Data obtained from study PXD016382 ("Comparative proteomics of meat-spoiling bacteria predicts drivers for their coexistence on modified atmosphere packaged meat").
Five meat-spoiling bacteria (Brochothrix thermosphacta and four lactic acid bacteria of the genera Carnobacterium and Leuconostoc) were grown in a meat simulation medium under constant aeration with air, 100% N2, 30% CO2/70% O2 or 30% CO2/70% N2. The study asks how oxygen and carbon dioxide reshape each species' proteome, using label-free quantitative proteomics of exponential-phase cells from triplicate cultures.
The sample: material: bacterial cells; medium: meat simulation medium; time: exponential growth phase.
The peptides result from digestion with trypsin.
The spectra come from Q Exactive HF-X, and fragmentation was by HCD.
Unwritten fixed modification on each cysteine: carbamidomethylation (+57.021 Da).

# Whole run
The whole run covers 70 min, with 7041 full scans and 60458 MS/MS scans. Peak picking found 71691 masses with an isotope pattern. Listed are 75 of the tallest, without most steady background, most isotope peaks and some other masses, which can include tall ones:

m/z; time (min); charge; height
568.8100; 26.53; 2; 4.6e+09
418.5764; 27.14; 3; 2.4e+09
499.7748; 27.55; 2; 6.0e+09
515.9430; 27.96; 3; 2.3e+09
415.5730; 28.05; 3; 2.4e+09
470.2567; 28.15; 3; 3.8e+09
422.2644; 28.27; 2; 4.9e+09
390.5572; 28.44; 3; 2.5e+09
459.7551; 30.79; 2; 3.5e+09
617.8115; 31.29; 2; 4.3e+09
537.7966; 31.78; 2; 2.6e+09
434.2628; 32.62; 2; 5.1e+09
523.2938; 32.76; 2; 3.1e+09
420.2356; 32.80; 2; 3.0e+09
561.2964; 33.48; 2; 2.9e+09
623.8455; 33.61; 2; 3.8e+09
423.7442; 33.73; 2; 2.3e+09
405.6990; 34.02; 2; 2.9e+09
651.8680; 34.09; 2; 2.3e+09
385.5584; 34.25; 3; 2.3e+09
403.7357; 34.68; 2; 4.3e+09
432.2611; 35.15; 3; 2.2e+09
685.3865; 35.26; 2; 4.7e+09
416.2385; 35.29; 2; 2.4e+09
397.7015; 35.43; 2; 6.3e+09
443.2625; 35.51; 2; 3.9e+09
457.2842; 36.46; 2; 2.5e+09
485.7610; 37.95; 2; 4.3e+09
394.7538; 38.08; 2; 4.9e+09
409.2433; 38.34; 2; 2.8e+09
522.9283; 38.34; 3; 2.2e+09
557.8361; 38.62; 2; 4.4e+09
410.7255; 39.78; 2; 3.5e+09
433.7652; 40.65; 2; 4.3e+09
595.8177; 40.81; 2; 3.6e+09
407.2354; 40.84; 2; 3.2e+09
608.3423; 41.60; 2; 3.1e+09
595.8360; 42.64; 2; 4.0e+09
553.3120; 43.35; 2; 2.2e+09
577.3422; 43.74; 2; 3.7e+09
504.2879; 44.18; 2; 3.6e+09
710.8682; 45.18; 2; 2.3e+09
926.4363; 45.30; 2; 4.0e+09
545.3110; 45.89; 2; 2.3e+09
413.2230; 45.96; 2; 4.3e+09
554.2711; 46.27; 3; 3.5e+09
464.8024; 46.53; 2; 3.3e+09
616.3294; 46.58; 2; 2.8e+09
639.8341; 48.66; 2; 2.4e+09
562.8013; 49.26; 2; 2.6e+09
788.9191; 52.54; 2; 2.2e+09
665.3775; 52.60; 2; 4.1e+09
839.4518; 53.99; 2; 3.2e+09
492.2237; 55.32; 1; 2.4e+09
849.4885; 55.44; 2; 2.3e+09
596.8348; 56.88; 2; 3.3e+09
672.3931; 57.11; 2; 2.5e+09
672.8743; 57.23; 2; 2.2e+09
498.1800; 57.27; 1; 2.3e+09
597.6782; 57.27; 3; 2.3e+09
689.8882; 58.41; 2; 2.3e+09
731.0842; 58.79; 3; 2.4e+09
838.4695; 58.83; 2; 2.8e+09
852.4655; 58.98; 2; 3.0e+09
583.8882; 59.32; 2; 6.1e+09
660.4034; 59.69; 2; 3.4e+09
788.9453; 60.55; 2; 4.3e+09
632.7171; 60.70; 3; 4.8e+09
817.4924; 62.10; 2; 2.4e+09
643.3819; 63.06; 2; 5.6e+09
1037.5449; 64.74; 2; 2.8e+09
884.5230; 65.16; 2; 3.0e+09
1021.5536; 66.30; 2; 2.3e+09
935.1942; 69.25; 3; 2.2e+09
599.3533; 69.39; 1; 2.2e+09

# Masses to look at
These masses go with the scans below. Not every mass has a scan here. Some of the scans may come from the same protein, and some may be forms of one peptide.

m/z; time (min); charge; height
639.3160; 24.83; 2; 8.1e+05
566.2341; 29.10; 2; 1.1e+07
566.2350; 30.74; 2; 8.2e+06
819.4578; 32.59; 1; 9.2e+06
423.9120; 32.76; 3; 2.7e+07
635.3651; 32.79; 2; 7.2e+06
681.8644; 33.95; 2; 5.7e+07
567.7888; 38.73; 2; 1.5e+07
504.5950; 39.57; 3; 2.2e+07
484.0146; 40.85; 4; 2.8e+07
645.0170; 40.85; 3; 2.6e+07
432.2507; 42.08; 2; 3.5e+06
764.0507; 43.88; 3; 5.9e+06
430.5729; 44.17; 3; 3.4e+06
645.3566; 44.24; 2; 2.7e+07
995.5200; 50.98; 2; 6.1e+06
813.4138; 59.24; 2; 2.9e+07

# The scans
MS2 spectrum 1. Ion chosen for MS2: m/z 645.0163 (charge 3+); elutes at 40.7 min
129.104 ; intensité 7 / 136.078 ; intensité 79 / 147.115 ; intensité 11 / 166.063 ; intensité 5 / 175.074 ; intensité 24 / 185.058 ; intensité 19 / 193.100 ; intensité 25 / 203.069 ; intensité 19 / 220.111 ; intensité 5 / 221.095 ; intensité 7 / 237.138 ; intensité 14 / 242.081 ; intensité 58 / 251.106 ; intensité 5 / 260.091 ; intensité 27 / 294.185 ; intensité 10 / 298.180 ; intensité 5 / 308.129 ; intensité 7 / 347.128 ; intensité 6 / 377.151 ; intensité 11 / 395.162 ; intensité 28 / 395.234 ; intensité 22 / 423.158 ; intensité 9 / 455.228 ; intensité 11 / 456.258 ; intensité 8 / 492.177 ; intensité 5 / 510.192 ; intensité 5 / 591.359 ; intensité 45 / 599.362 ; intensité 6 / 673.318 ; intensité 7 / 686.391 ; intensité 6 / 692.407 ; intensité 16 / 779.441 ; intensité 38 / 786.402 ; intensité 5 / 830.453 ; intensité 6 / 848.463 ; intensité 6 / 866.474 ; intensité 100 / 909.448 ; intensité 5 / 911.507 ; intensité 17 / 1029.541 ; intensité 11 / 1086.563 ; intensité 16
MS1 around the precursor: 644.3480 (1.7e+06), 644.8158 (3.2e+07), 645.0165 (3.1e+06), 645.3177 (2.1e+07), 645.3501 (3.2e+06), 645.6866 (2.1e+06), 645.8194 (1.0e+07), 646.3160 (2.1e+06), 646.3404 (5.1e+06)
Top hit: VHPGHFYALPQSPQLNK - good, 90%; ALAFLKDSGYSSTPVTFK isolated at M+1 - speculative, 5%
Protein: Aspartate--tRNA ligase (aspS, A0A1D2K775)
Annotation for the leading candidate:
- 129.104: y1-H2O
- 136.078: Y immonium
- 147.115: y1
- 237.138: b2
- 455.228: b8++
- 456.258: y8++
- 599.362: y5
- 673.318: internal PGHFYA
- 686.391: y6
- 909.448: b8
- 911.507: y8
Apparently also in the isolation window: DSGYSSTPVTFK (2+, m/z 644.82): b2 203.069, b3 260.091, y2 294.185, y3 395.234, b4 423.158, b5 510.192, y5 591.359, y6 692.407, y7 779.441, y8 866.474, y9 1029.541, y10 1086.563

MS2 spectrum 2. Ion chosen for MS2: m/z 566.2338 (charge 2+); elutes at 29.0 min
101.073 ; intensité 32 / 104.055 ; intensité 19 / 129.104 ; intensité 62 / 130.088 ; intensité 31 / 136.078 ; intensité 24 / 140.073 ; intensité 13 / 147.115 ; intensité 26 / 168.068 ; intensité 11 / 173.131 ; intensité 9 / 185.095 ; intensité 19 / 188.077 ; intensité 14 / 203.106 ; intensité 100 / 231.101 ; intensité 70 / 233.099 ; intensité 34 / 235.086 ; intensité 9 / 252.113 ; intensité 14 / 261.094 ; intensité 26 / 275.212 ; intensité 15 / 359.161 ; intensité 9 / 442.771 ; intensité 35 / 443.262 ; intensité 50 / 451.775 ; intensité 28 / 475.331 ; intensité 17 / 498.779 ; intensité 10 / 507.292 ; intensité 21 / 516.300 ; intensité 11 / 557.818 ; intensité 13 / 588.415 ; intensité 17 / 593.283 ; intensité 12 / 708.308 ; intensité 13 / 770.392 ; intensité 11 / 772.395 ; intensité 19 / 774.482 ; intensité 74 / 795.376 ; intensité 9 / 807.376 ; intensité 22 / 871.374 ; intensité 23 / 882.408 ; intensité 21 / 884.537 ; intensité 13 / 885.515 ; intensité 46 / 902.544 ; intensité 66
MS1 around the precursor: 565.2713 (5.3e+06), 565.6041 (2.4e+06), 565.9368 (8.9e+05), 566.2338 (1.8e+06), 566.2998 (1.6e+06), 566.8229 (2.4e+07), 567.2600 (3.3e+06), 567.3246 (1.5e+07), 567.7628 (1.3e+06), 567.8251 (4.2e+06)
Top hit: MEYDEAM(ox)AR - good, 90%
Protein: Aspartate--tRNA ligase (aspS, A0A1D2K775)
Annotation:
- 104.055: M immonium
- 136.078: Y immonium
- 233.099: a2
- 261.094: b2
- 593.283: y5
- 708.308: y6
- 871.374: y7

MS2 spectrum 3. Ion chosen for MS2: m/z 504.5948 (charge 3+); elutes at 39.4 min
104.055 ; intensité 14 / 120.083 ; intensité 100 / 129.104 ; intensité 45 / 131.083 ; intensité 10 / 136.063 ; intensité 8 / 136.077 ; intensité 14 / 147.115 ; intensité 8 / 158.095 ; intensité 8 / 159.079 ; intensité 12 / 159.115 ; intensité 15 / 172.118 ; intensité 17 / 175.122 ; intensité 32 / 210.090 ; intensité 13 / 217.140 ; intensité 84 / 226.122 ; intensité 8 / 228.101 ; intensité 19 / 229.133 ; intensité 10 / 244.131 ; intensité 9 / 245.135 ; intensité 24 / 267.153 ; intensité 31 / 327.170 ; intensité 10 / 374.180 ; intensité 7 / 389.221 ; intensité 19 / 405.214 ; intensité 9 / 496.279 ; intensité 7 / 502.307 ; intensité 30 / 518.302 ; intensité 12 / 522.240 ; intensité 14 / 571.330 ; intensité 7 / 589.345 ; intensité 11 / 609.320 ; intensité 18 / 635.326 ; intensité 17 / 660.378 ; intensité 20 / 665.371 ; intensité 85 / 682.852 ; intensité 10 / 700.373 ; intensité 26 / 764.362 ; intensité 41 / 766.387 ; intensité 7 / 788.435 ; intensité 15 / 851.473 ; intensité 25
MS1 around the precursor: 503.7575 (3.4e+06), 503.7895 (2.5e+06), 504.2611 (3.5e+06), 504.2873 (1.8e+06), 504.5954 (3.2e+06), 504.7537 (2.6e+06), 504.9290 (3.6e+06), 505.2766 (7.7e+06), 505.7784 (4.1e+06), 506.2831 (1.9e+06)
Top hit: FFDADKQAALTER - firm, 99%
Protein: Aspartate--tRNA ligase (aspS, A0A1D2K775)
Annotation:
- 120.083: F immonium
- 158.095: y1-NH3
- 175.122: y1
- 267.153: a2
- 405.214: y3
- 518.302: y4
- 571.330: y5-H2O
- 589.345: y5
- 609.320: y11++
- 660.378: y6
- 682.852: y12++
- 788.435: y7

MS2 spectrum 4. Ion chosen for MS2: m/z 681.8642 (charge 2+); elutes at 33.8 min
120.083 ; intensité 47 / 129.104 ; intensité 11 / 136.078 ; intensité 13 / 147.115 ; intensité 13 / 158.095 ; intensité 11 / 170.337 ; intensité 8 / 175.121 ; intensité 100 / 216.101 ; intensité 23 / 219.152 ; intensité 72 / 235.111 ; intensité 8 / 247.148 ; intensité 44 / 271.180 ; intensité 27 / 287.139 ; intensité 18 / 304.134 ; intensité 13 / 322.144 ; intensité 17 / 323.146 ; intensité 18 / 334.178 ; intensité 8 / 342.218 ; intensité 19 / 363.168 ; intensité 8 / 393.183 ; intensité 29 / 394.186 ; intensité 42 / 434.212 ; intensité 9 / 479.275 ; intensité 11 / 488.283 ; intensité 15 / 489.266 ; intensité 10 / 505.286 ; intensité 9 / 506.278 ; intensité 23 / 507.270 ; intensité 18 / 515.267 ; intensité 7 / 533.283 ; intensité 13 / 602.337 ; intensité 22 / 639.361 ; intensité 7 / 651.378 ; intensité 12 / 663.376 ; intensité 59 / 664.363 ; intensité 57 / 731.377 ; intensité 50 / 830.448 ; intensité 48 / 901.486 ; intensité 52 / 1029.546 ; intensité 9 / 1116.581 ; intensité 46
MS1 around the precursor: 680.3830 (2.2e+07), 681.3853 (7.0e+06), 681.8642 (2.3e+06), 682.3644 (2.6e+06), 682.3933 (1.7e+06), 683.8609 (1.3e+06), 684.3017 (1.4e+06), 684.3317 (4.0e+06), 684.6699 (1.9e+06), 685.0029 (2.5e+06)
Top hit: VFSQAVENGGQVK - firm, 99%
Protein: Aspartate--tRNA ligase (aspS, A0A1D2K775)
Annotation:
- 120.083: F immonium
- 129.104: y1-H2O
- 147.115: y1
- 216.101: internal SQ
- 219.152: a2
- 235.111: internal FS
- 247.148: b2
- 287.139: internal SQA
- 334.178: b3
- 363.168: internal FSQ
- 434.212: internal FSQA
- 505.286: a5
- 533.283: b5
- 602.337: y6
- 731.377: y7
- 830.448: y8
- 901.486: y9
- 1029.546: y10
- 1116.581: y11

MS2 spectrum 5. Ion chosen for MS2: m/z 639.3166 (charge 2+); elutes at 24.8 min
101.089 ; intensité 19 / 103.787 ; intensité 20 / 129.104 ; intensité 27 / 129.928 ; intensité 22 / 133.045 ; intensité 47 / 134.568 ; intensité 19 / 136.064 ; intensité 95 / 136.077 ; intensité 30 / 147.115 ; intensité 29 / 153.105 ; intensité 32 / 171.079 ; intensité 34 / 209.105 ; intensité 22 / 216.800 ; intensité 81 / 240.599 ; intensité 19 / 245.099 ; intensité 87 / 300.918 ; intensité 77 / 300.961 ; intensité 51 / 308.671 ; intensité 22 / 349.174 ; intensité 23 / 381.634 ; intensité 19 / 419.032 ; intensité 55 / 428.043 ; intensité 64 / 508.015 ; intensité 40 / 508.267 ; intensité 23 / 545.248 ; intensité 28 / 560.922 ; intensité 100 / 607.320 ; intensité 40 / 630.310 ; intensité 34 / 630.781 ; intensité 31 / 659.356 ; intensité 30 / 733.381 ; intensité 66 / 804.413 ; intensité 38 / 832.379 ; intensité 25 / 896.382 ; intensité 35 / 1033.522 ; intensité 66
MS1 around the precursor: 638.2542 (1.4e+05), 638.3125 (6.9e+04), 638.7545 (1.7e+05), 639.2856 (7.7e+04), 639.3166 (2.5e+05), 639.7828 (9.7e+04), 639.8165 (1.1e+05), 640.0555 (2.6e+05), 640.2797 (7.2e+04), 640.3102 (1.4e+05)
Top hit: PM(ox)TQAPSTVSDK - good, 85%
Protein: Aspartate--tRNA ligase (aspS, A0A1D2K775)
Annotation:
- 129.104: y1-H2O
- 147.115: y1
- 245.099: b2
- 349.174: y3
- 508.267: y10-H2O++
- 545.248: b5
- 630.310: precursor-H2O++
- 733.381: y7
- 804.413: y8
- 1033.522: y10

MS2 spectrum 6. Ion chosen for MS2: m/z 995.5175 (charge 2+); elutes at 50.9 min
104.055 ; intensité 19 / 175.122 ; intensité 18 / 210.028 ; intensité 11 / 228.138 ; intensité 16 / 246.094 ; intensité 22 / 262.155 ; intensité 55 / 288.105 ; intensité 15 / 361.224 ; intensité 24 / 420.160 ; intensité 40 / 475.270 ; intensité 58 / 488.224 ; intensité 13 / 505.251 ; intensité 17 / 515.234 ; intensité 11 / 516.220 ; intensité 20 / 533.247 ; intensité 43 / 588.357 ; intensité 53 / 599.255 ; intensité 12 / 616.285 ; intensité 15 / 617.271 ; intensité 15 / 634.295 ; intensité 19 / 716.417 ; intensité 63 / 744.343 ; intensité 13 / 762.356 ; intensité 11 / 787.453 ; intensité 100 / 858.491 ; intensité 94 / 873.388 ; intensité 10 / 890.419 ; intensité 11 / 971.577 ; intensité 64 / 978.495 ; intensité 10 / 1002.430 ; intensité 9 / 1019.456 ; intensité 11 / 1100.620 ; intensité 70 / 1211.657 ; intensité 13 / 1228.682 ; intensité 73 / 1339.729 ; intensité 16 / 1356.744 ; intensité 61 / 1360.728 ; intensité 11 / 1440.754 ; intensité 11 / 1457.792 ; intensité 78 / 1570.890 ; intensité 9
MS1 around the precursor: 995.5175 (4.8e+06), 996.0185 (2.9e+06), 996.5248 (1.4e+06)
Top hit: SSMNLTQQELAAQLNVSR - firm, 99%
Protein: XRE family transcriptional regulator (CNY62_06040, A0A1D2M0A2)
Annotation:
- 104.055: M immonium
- 175.122: y1
- 228.138: internal NL
- 246.094: internal MN
- 262.155: y2
- 288.105: b3-H2O
- 361.224: y3
- 420.160: b4
- 475.270: y4
- 505.251: a5
- 515.234: b5-H2O
- 516.220: b5-NH3
- 533.247: b5
- 588.357: y5
- 616.285: b6-H2O
- 617.271: b6-NH3
- 634.295: b6
- 716.417: y6
- 744.343: b7-H2O
- 762.356: b7
- 787.453: y7
- 858.491: y8
- 873.388: b8-NH3
- 890.419: b8
- 971.577: y9
- 1002.430: b9-NH3
- 1019.456: b9
- 1100.620: y10
- 1211.657: y11-NH3
- 1228.682: y11
- 1356.744: y12
- 1440.754: y13-NH3
- 1457.792: y13
- 1570.890: y14

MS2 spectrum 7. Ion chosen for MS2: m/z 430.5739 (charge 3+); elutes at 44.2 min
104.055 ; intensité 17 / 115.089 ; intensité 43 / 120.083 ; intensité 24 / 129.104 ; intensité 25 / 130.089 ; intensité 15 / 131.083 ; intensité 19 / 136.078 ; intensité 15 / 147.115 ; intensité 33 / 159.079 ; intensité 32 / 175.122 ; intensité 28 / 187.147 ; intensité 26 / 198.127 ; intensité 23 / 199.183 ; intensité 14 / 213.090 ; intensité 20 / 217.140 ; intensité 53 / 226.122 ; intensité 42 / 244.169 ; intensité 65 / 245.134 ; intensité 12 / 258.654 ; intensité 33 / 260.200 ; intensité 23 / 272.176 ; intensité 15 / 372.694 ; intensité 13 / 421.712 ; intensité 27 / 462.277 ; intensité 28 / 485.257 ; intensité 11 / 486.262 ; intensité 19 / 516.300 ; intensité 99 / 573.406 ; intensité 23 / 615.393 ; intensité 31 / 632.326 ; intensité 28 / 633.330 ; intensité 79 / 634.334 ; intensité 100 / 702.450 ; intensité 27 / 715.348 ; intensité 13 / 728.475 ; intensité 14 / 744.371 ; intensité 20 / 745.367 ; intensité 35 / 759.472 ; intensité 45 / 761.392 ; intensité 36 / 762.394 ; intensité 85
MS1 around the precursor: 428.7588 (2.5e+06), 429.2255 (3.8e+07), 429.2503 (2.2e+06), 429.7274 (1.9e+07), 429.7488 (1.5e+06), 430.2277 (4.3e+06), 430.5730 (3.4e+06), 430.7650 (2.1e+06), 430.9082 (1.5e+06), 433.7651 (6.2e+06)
Top hit: DNIRDTIAFPK - good, 90%
Protein: Aspartate--tRNA ligase (aspS, A0A1D2K775)
Annotation:
- 120.083: F immonium
- 130.089: y1-NH3
- 147.115: y1
- 244.169: y2
- 462.277: y4
- 715.348: b6

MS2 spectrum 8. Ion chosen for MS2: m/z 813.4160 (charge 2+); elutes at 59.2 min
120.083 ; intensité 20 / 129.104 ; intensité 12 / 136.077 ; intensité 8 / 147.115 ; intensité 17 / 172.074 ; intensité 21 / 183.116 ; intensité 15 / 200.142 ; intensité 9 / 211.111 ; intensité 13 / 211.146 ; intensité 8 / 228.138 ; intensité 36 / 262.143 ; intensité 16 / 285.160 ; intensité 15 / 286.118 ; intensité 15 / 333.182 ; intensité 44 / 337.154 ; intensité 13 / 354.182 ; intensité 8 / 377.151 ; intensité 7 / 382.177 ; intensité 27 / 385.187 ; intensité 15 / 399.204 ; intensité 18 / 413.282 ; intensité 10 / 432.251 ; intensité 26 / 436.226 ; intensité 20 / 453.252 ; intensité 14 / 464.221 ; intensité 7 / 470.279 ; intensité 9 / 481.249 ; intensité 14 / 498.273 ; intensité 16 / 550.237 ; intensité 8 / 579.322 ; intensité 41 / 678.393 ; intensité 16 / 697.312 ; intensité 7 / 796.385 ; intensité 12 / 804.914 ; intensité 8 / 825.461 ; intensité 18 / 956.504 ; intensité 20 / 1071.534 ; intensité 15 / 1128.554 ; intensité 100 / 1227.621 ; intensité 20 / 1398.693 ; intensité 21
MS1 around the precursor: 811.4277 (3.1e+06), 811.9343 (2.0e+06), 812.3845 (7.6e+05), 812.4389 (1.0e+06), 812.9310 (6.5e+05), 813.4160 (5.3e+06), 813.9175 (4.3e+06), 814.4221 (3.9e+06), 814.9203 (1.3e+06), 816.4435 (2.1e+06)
Top hit: LNGNVGDMFVFVADK - firm, 99%
Protein: Aspartate--tRNA ligase (aspS, A0A1D2K775)
Annotation:
- 120.083: F immonium
- 129.104: y1-H2O
- 147.115: y1
- 172.074: internal NG
- 200.142: a2
- 211.111: b2-NH3
- 228.138: b2
- 262.143: y2
- 285.160: b3
- 286.118: internal NGN
- 333.182: y3
- 382.177: b4-NH3
- 385.187: internal NGNV
- 399.204: b4
- 432.251: y4
- 470.279: a5
- 481.249: b5-NH3
- 498.273: b5
- 579.322: y5
- 678.393: y6
- 825.461: y7
- 956.504: y8
- 1071.534: y9
- 1128.554: y10
- 1227.621: y11
- 1398.693: y13

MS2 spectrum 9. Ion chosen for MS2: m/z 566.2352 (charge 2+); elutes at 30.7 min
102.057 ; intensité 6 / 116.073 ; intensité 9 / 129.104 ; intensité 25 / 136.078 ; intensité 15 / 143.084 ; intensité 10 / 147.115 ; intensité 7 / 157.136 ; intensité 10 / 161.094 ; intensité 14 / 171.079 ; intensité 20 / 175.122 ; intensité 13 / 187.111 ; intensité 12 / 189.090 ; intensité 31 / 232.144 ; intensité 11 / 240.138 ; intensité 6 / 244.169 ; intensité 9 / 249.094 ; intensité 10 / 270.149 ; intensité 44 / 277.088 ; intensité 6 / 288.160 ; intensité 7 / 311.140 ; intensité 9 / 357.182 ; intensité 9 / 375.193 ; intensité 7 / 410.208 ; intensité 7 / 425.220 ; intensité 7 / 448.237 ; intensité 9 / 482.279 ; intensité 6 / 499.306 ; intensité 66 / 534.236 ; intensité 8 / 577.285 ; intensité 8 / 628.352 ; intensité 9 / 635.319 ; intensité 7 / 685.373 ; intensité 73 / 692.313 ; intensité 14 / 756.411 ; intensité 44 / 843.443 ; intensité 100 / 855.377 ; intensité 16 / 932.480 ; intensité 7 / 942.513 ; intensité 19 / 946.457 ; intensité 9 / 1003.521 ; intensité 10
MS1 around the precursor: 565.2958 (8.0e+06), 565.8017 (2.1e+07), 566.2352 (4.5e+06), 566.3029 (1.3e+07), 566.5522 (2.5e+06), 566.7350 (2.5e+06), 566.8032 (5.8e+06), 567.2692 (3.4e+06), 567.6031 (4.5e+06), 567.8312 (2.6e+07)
Top hit: M(ox)EYDEAMAR - good, 90%
Protein: Aspartate--tRNA ligase (aspS, A0A1D2K775)
Annotation:
- 102.057: E immonium
- 136.078: Y immonium
- 175.122: y1
- 249.094: a2
- 277.088: b2
- 448.237: y4
- 534.236: precursor-CH4SO++
- 577.285: y5
- 692.313: y6
- 855.377: y7
Apparently also in the isolation window: STVSAGEPLNR (2+, m/z 565.80): b2 189.090, b3 288.160, b4 375.193, y4 499.306, y5 628.352, y6 685.373, y7 756.411, y8 843.443, y9 942.513

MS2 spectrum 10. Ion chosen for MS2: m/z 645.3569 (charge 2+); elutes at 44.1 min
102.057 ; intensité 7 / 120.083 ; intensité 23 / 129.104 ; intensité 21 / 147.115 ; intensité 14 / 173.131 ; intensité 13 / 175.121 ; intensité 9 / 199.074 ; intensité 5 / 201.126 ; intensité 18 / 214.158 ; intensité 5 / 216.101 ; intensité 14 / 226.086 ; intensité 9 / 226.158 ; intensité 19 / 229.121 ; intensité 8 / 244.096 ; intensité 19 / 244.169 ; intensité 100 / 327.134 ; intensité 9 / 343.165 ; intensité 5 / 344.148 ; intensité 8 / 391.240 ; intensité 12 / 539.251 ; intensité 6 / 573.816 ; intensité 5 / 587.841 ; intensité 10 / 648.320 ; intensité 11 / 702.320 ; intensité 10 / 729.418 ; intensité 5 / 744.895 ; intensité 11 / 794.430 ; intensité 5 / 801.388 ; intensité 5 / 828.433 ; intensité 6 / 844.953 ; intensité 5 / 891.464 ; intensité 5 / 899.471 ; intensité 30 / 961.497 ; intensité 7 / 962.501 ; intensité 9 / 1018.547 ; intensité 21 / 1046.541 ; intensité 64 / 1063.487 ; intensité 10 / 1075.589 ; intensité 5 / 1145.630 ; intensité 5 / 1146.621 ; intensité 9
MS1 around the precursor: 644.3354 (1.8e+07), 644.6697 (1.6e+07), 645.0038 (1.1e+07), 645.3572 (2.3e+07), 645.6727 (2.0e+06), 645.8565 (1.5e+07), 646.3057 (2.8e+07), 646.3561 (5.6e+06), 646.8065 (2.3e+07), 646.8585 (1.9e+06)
Top hit: DNIRDTIAFPK - firm, 99%
Protein: Aspartate--tRNA ligase (aspS, A0A1D2K775)
Annotation:
- 120.083: F immonium
- 129.104: y1-H2O
- 147.115: y1
- 226.158: y2-H2O
- 244.169: y2
- 343.165: b3
- 391.240: y3
- 587.841: y10++
- 828.433: b7
- 899.471: b8
- 1018.547: a9
- 1046.541: b9

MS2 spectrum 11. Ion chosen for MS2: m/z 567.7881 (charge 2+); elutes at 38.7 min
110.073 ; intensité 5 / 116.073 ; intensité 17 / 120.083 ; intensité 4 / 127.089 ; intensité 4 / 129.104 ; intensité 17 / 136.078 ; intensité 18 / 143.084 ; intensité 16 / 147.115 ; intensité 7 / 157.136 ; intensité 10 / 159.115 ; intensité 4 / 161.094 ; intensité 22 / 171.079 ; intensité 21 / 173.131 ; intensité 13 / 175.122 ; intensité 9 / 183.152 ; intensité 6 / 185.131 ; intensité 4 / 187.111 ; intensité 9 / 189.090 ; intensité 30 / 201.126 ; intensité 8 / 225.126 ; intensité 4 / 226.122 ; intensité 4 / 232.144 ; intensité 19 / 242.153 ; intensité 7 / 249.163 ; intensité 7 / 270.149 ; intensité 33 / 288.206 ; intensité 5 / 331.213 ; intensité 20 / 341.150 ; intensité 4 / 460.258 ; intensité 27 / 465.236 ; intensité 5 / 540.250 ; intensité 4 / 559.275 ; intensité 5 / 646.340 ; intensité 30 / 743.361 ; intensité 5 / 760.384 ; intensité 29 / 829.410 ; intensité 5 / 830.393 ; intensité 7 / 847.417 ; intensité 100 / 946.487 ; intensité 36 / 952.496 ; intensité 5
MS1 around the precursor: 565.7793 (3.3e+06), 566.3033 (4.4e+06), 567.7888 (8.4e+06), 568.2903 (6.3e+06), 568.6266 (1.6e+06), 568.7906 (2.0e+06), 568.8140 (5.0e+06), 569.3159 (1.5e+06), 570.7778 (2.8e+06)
Top hit: STVSNWEVGR - firm, 99%
Protein: XRE family transcriptional regulator (CNY62_06040, A0A1D2M0A2)
Annotation:
- 159.115: internal VS-CO
- 161.094: a2
- 171.079: b2-H2O
- 173.131: internal TV-CO
- 175.122: y1
- 187.111: internal VS
- 189.090: b2
- 201.126: internal TV
- 232.144: y2
- 270.149: b3-H2O
- 331.213: y3
- 460.258: y4
- 465.236: y8-NH3++
- 559.275: precursor-NH3++
- 646.340: y5
- 743.361: y6-NH3
- 760.384: y6
- 829.410: y7-H2O
- 830.393: y7-NH3
- 847.417: y7
- 946.487: y8

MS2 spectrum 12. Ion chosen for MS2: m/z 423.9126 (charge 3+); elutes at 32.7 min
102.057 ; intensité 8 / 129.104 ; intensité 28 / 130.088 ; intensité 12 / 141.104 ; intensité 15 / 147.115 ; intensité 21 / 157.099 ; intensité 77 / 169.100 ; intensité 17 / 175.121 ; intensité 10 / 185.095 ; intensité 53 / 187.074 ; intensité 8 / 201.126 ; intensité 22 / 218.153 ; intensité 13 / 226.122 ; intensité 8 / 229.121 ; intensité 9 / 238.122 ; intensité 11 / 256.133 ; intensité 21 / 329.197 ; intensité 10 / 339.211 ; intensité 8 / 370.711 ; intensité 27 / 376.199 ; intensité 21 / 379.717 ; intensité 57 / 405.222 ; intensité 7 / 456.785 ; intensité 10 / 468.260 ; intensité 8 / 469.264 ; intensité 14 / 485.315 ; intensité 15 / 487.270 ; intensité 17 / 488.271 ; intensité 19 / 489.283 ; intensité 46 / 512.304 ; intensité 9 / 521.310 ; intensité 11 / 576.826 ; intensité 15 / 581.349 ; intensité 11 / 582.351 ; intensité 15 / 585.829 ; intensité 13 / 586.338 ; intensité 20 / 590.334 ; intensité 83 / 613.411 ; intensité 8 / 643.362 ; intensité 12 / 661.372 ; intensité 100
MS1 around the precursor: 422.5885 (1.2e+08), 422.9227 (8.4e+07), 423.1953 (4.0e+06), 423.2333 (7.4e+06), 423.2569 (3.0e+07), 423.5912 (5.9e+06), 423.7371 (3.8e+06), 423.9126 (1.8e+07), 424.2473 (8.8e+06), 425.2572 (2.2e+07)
Top hit: VEEGELKGPIAK - firm, 99%
Protein: Aspartate--tRNA ligase (aspS, A0A1D2K775)
Annotation:
- 102.057: E immonium
- 129.104: y1-H2O
- 130.088: y1-NH3
- 147.115: y1
- 201.126: a2
- 218.153: y2
- 229.121: b2
- 456.785: y9++
- 485.315: y5
- 512.304: y10-H2O++
- 521.310: y10++
- 576.826: y11-H2O++
- 585.829: y11++
- 613.411: y6
Apparently also in the isolation window: KNPQIVVGTPGR (3+, m/z 422.59): y1 175.121, y3 329.197, b4 468.260, y5 487.270, b5 581.349, y6 586.338

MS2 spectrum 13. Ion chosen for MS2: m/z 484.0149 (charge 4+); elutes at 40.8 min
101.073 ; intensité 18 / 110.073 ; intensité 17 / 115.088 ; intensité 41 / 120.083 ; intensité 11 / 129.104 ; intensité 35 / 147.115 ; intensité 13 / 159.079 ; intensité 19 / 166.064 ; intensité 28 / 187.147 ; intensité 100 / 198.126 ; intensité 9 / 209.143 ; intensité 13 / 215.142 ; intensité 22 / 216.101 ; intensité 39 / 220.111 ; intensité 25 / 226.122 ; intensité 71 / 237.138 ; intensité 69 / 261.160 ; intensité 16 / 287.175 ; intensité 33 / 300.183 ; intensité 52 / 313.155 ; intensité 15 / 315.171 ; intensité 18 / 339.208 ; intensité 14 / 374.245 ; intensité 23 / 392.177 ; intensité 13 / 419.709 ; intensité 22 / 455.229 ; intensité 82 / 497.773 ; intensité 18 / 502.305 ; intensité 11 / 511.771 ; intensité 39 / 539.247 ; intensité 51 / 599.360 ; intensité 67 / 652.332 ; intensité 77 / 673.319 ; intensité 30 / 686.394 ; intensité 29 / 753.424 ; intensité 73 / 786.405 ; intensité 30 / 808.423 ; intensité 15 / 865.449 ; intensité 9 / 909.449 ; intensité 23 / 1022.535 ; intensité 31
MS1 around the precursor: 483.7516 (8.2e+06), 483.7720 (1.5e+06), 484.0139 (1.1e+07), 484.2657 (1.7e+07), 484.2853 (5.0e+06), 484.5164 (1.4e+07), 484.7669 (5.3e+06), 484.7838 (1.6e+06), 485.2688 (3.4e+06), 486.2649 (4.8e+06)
The same neutral mass as scan 1, at another charge and at about the same time. Recurring here: that scan's b2, b8, b8++, y1, y5 and y6.
Top hit: VHPGHFYALPQSPQLNK - firm, 99%
Protein: Aspartate--tRNA ligase (aspS, A0A1D2K775)
Annotation:
- 101.073: Q immonium
- 110.073: H immonium
- 120.083: F immonium
- 129.104: y1-H2O
- 147.115: y1
- 209.143: a2
- 237.138: b2
- 261.160: y2
- 300.183: y5++
- 313.155: internal PQS
- 339.208: internal LPQ
- 374.245: y3
- 419.709: b7++
- 455.229: b8++
- 502.305: y4
- 511.771: b9++
- 599.360: y5
- 673.319: internal PGHFYA
- 686.394: y6
- 909.449: b8
- 1022.535: b9

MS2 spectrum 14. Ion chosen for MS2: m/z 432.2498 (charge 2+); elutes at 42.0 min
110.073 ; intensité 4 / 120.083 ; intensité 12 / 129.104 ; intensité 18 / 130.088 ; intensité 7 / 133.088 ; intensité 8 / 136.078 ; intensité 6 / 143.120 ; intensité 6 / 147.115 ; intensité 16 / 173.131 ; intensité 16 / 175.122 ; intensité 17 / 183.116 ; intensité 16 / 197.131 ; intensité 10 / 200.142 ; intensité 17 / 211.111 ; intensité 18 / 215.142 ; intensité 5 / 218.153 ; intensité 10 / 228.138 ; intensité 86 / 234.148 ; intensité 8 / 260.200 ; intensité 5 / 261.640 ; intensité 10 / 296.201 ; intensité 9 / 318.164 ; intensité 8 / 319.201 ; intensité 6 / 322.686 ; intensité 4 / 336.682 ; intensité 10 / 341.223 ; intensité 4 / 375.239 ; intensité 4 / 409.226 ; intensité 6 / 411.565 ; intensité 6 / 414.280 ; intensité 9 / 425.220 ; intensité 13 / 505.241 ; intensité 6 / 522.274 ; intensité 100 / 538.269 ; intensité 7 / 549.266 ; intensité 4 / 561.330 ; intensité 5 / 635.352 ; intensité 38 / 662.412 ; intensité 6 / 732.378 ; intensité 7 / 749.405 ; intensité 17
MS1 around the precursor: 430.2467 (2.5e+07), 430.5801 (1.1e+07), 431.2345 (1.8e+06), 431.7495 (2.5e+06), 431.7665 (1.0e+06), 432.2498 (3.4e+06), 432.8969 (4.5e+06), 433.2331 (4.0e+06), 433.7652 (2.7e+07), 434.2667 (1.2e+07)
Top hit: LNLPSYR isolated at M+1 - firm, 98%
Protein: XRE family transcriptional regulator (CNY62_06040, A0A1D2M0A2)
Annotation:
- 136.078: Y immonium
- 175.122: y1
- 200.142: a2
- 211.111: b2-NH3
- 228.138: b2
- 261.640: y4++
- 341.223: b3
- 425.220: y3
- 522.274: y4
- 732.378: y6-NH3
- 749.405: y6

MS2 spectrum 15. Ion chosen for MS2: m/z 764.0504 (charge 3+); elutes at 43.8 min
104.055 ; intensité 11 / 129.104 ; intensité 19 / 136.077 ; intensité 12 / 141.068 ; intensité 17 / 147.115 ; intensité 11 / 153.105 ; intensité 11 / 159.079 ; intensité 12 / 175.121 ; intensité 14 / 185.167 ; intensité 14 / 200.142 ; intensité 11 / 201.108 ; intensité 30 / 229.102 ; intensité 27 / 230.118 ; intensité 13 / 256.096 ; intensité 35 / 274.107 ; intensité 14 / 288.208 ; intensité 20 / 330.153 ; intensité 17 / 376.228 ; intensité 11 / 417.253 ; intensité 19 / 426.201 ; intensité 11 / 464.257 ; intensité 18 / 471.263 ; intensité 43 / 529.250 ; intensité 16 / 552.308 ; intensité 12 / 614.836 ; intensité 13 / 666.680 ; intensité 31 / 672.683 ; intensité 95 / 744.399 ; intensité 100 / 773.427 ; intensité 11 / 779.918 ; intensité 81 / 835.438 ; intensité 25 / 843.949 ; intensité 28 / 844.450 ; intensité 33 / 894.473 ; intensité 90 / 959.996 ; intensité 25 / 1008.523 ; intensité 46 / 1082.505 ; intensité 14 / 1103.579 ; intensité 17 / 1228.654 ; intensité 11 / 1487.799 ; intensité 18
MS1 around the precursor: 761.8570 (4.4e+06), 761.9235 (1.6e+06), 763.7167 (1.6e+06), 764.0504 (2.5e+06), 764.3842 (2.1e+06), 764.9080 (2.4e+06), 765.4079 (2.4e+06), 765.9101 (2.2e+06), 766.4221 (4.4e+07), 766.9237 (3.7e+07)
Top hit: ASDPMTQAPSTVSDKQLDELR isolated at M+1 - firm, 99%
Protein: Aspartate--tRNA ligase (aspS, A0A1D2K775)
Annotation:
- 104.055: M immonium
- 141.068: b2-H2O
- 159.079: b2
- 175.121: y1
- 201.108: internal PM-CO
- 229.102: internal PM
- 230.118: internal TQ
- 256.096: b3-H2O
- 274.107: b3
- 288.208: y2
- 330.153: internal PMT
- 417.253: y3
- 529.250: internal PMTQA
- 672.683: y18+++
- 744.399: y13++
- 773.427: y6
- 779.918: y14++
- 835.438: y15-NH3++
- 843.949: y15++
- 844.450: y15++ M+1
- 894.473: y16++
- 959.996: y17++
- 1008.523: y18++
- 1103.579: y9
- 1487.799: y13

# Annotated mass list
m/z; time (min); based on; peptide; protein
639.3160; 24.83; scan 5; PM(ox)TQAPSTVSDK; aspS
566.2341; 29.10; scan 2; MEYDEAM(ox)AR; aspS
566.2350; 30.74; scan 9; M(ox)EYDEAMAR; aspS
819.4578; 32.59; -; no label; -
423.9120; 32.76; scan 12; VEEGELKGPIAK; aspS
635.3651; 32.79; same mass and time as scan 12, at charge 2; VEEGELKGPIAK; aspS
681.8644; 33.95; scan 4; VFSQAVENGGQVK; aspS
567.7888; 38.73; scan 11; STVSNWEVGR; XRE family transcriptional regulator (A0A1D2M0A2)
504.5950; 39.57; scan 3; FFDADKQAALTER; aspS
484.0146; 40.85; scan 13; VHPGHFYALPQSPQLNK; aspS
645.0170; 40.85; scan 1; VHPGHFYALPQSPQLNK; aspS
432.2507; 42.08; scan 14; LNLPSYR isolated at M+1; XRE family transcriptional regulator (A0A1D2M0A2)
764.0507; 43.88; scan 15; ASDPMTQAPSTVSDKQLDELR isolated at M+1; aspS
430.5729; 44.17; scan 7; DNIRDTIAFPK; aspS
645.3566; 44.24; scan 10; DNIRDTIAFPK; aspS
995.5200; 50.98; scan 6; SSMNLTQQELAAQLNVSR; XRE family transcriptional regulator (A0A1D2M0A2)
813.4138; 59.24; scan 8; LNGNVGDMFVFVADK; aspS

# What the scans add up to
- Scans 1, 2, 3, 4, 5, 7, 8, 9, 10, 12, 13 and 15: 9 peptides of Aspartate--tRNA ligase (aspS, A0A1D2K775). These scans cover residues 187-203, 276-284, 312-324, 360-399, 548-558 and 562-582 of its 590 residues.
- Scans 6, 11 and 14: 3 peptides of XRE family transcriptional regulator (CNY62_06040, A0A1D2M0A2). These scans cover residues 12-39 and 134-140 of its 206 residues.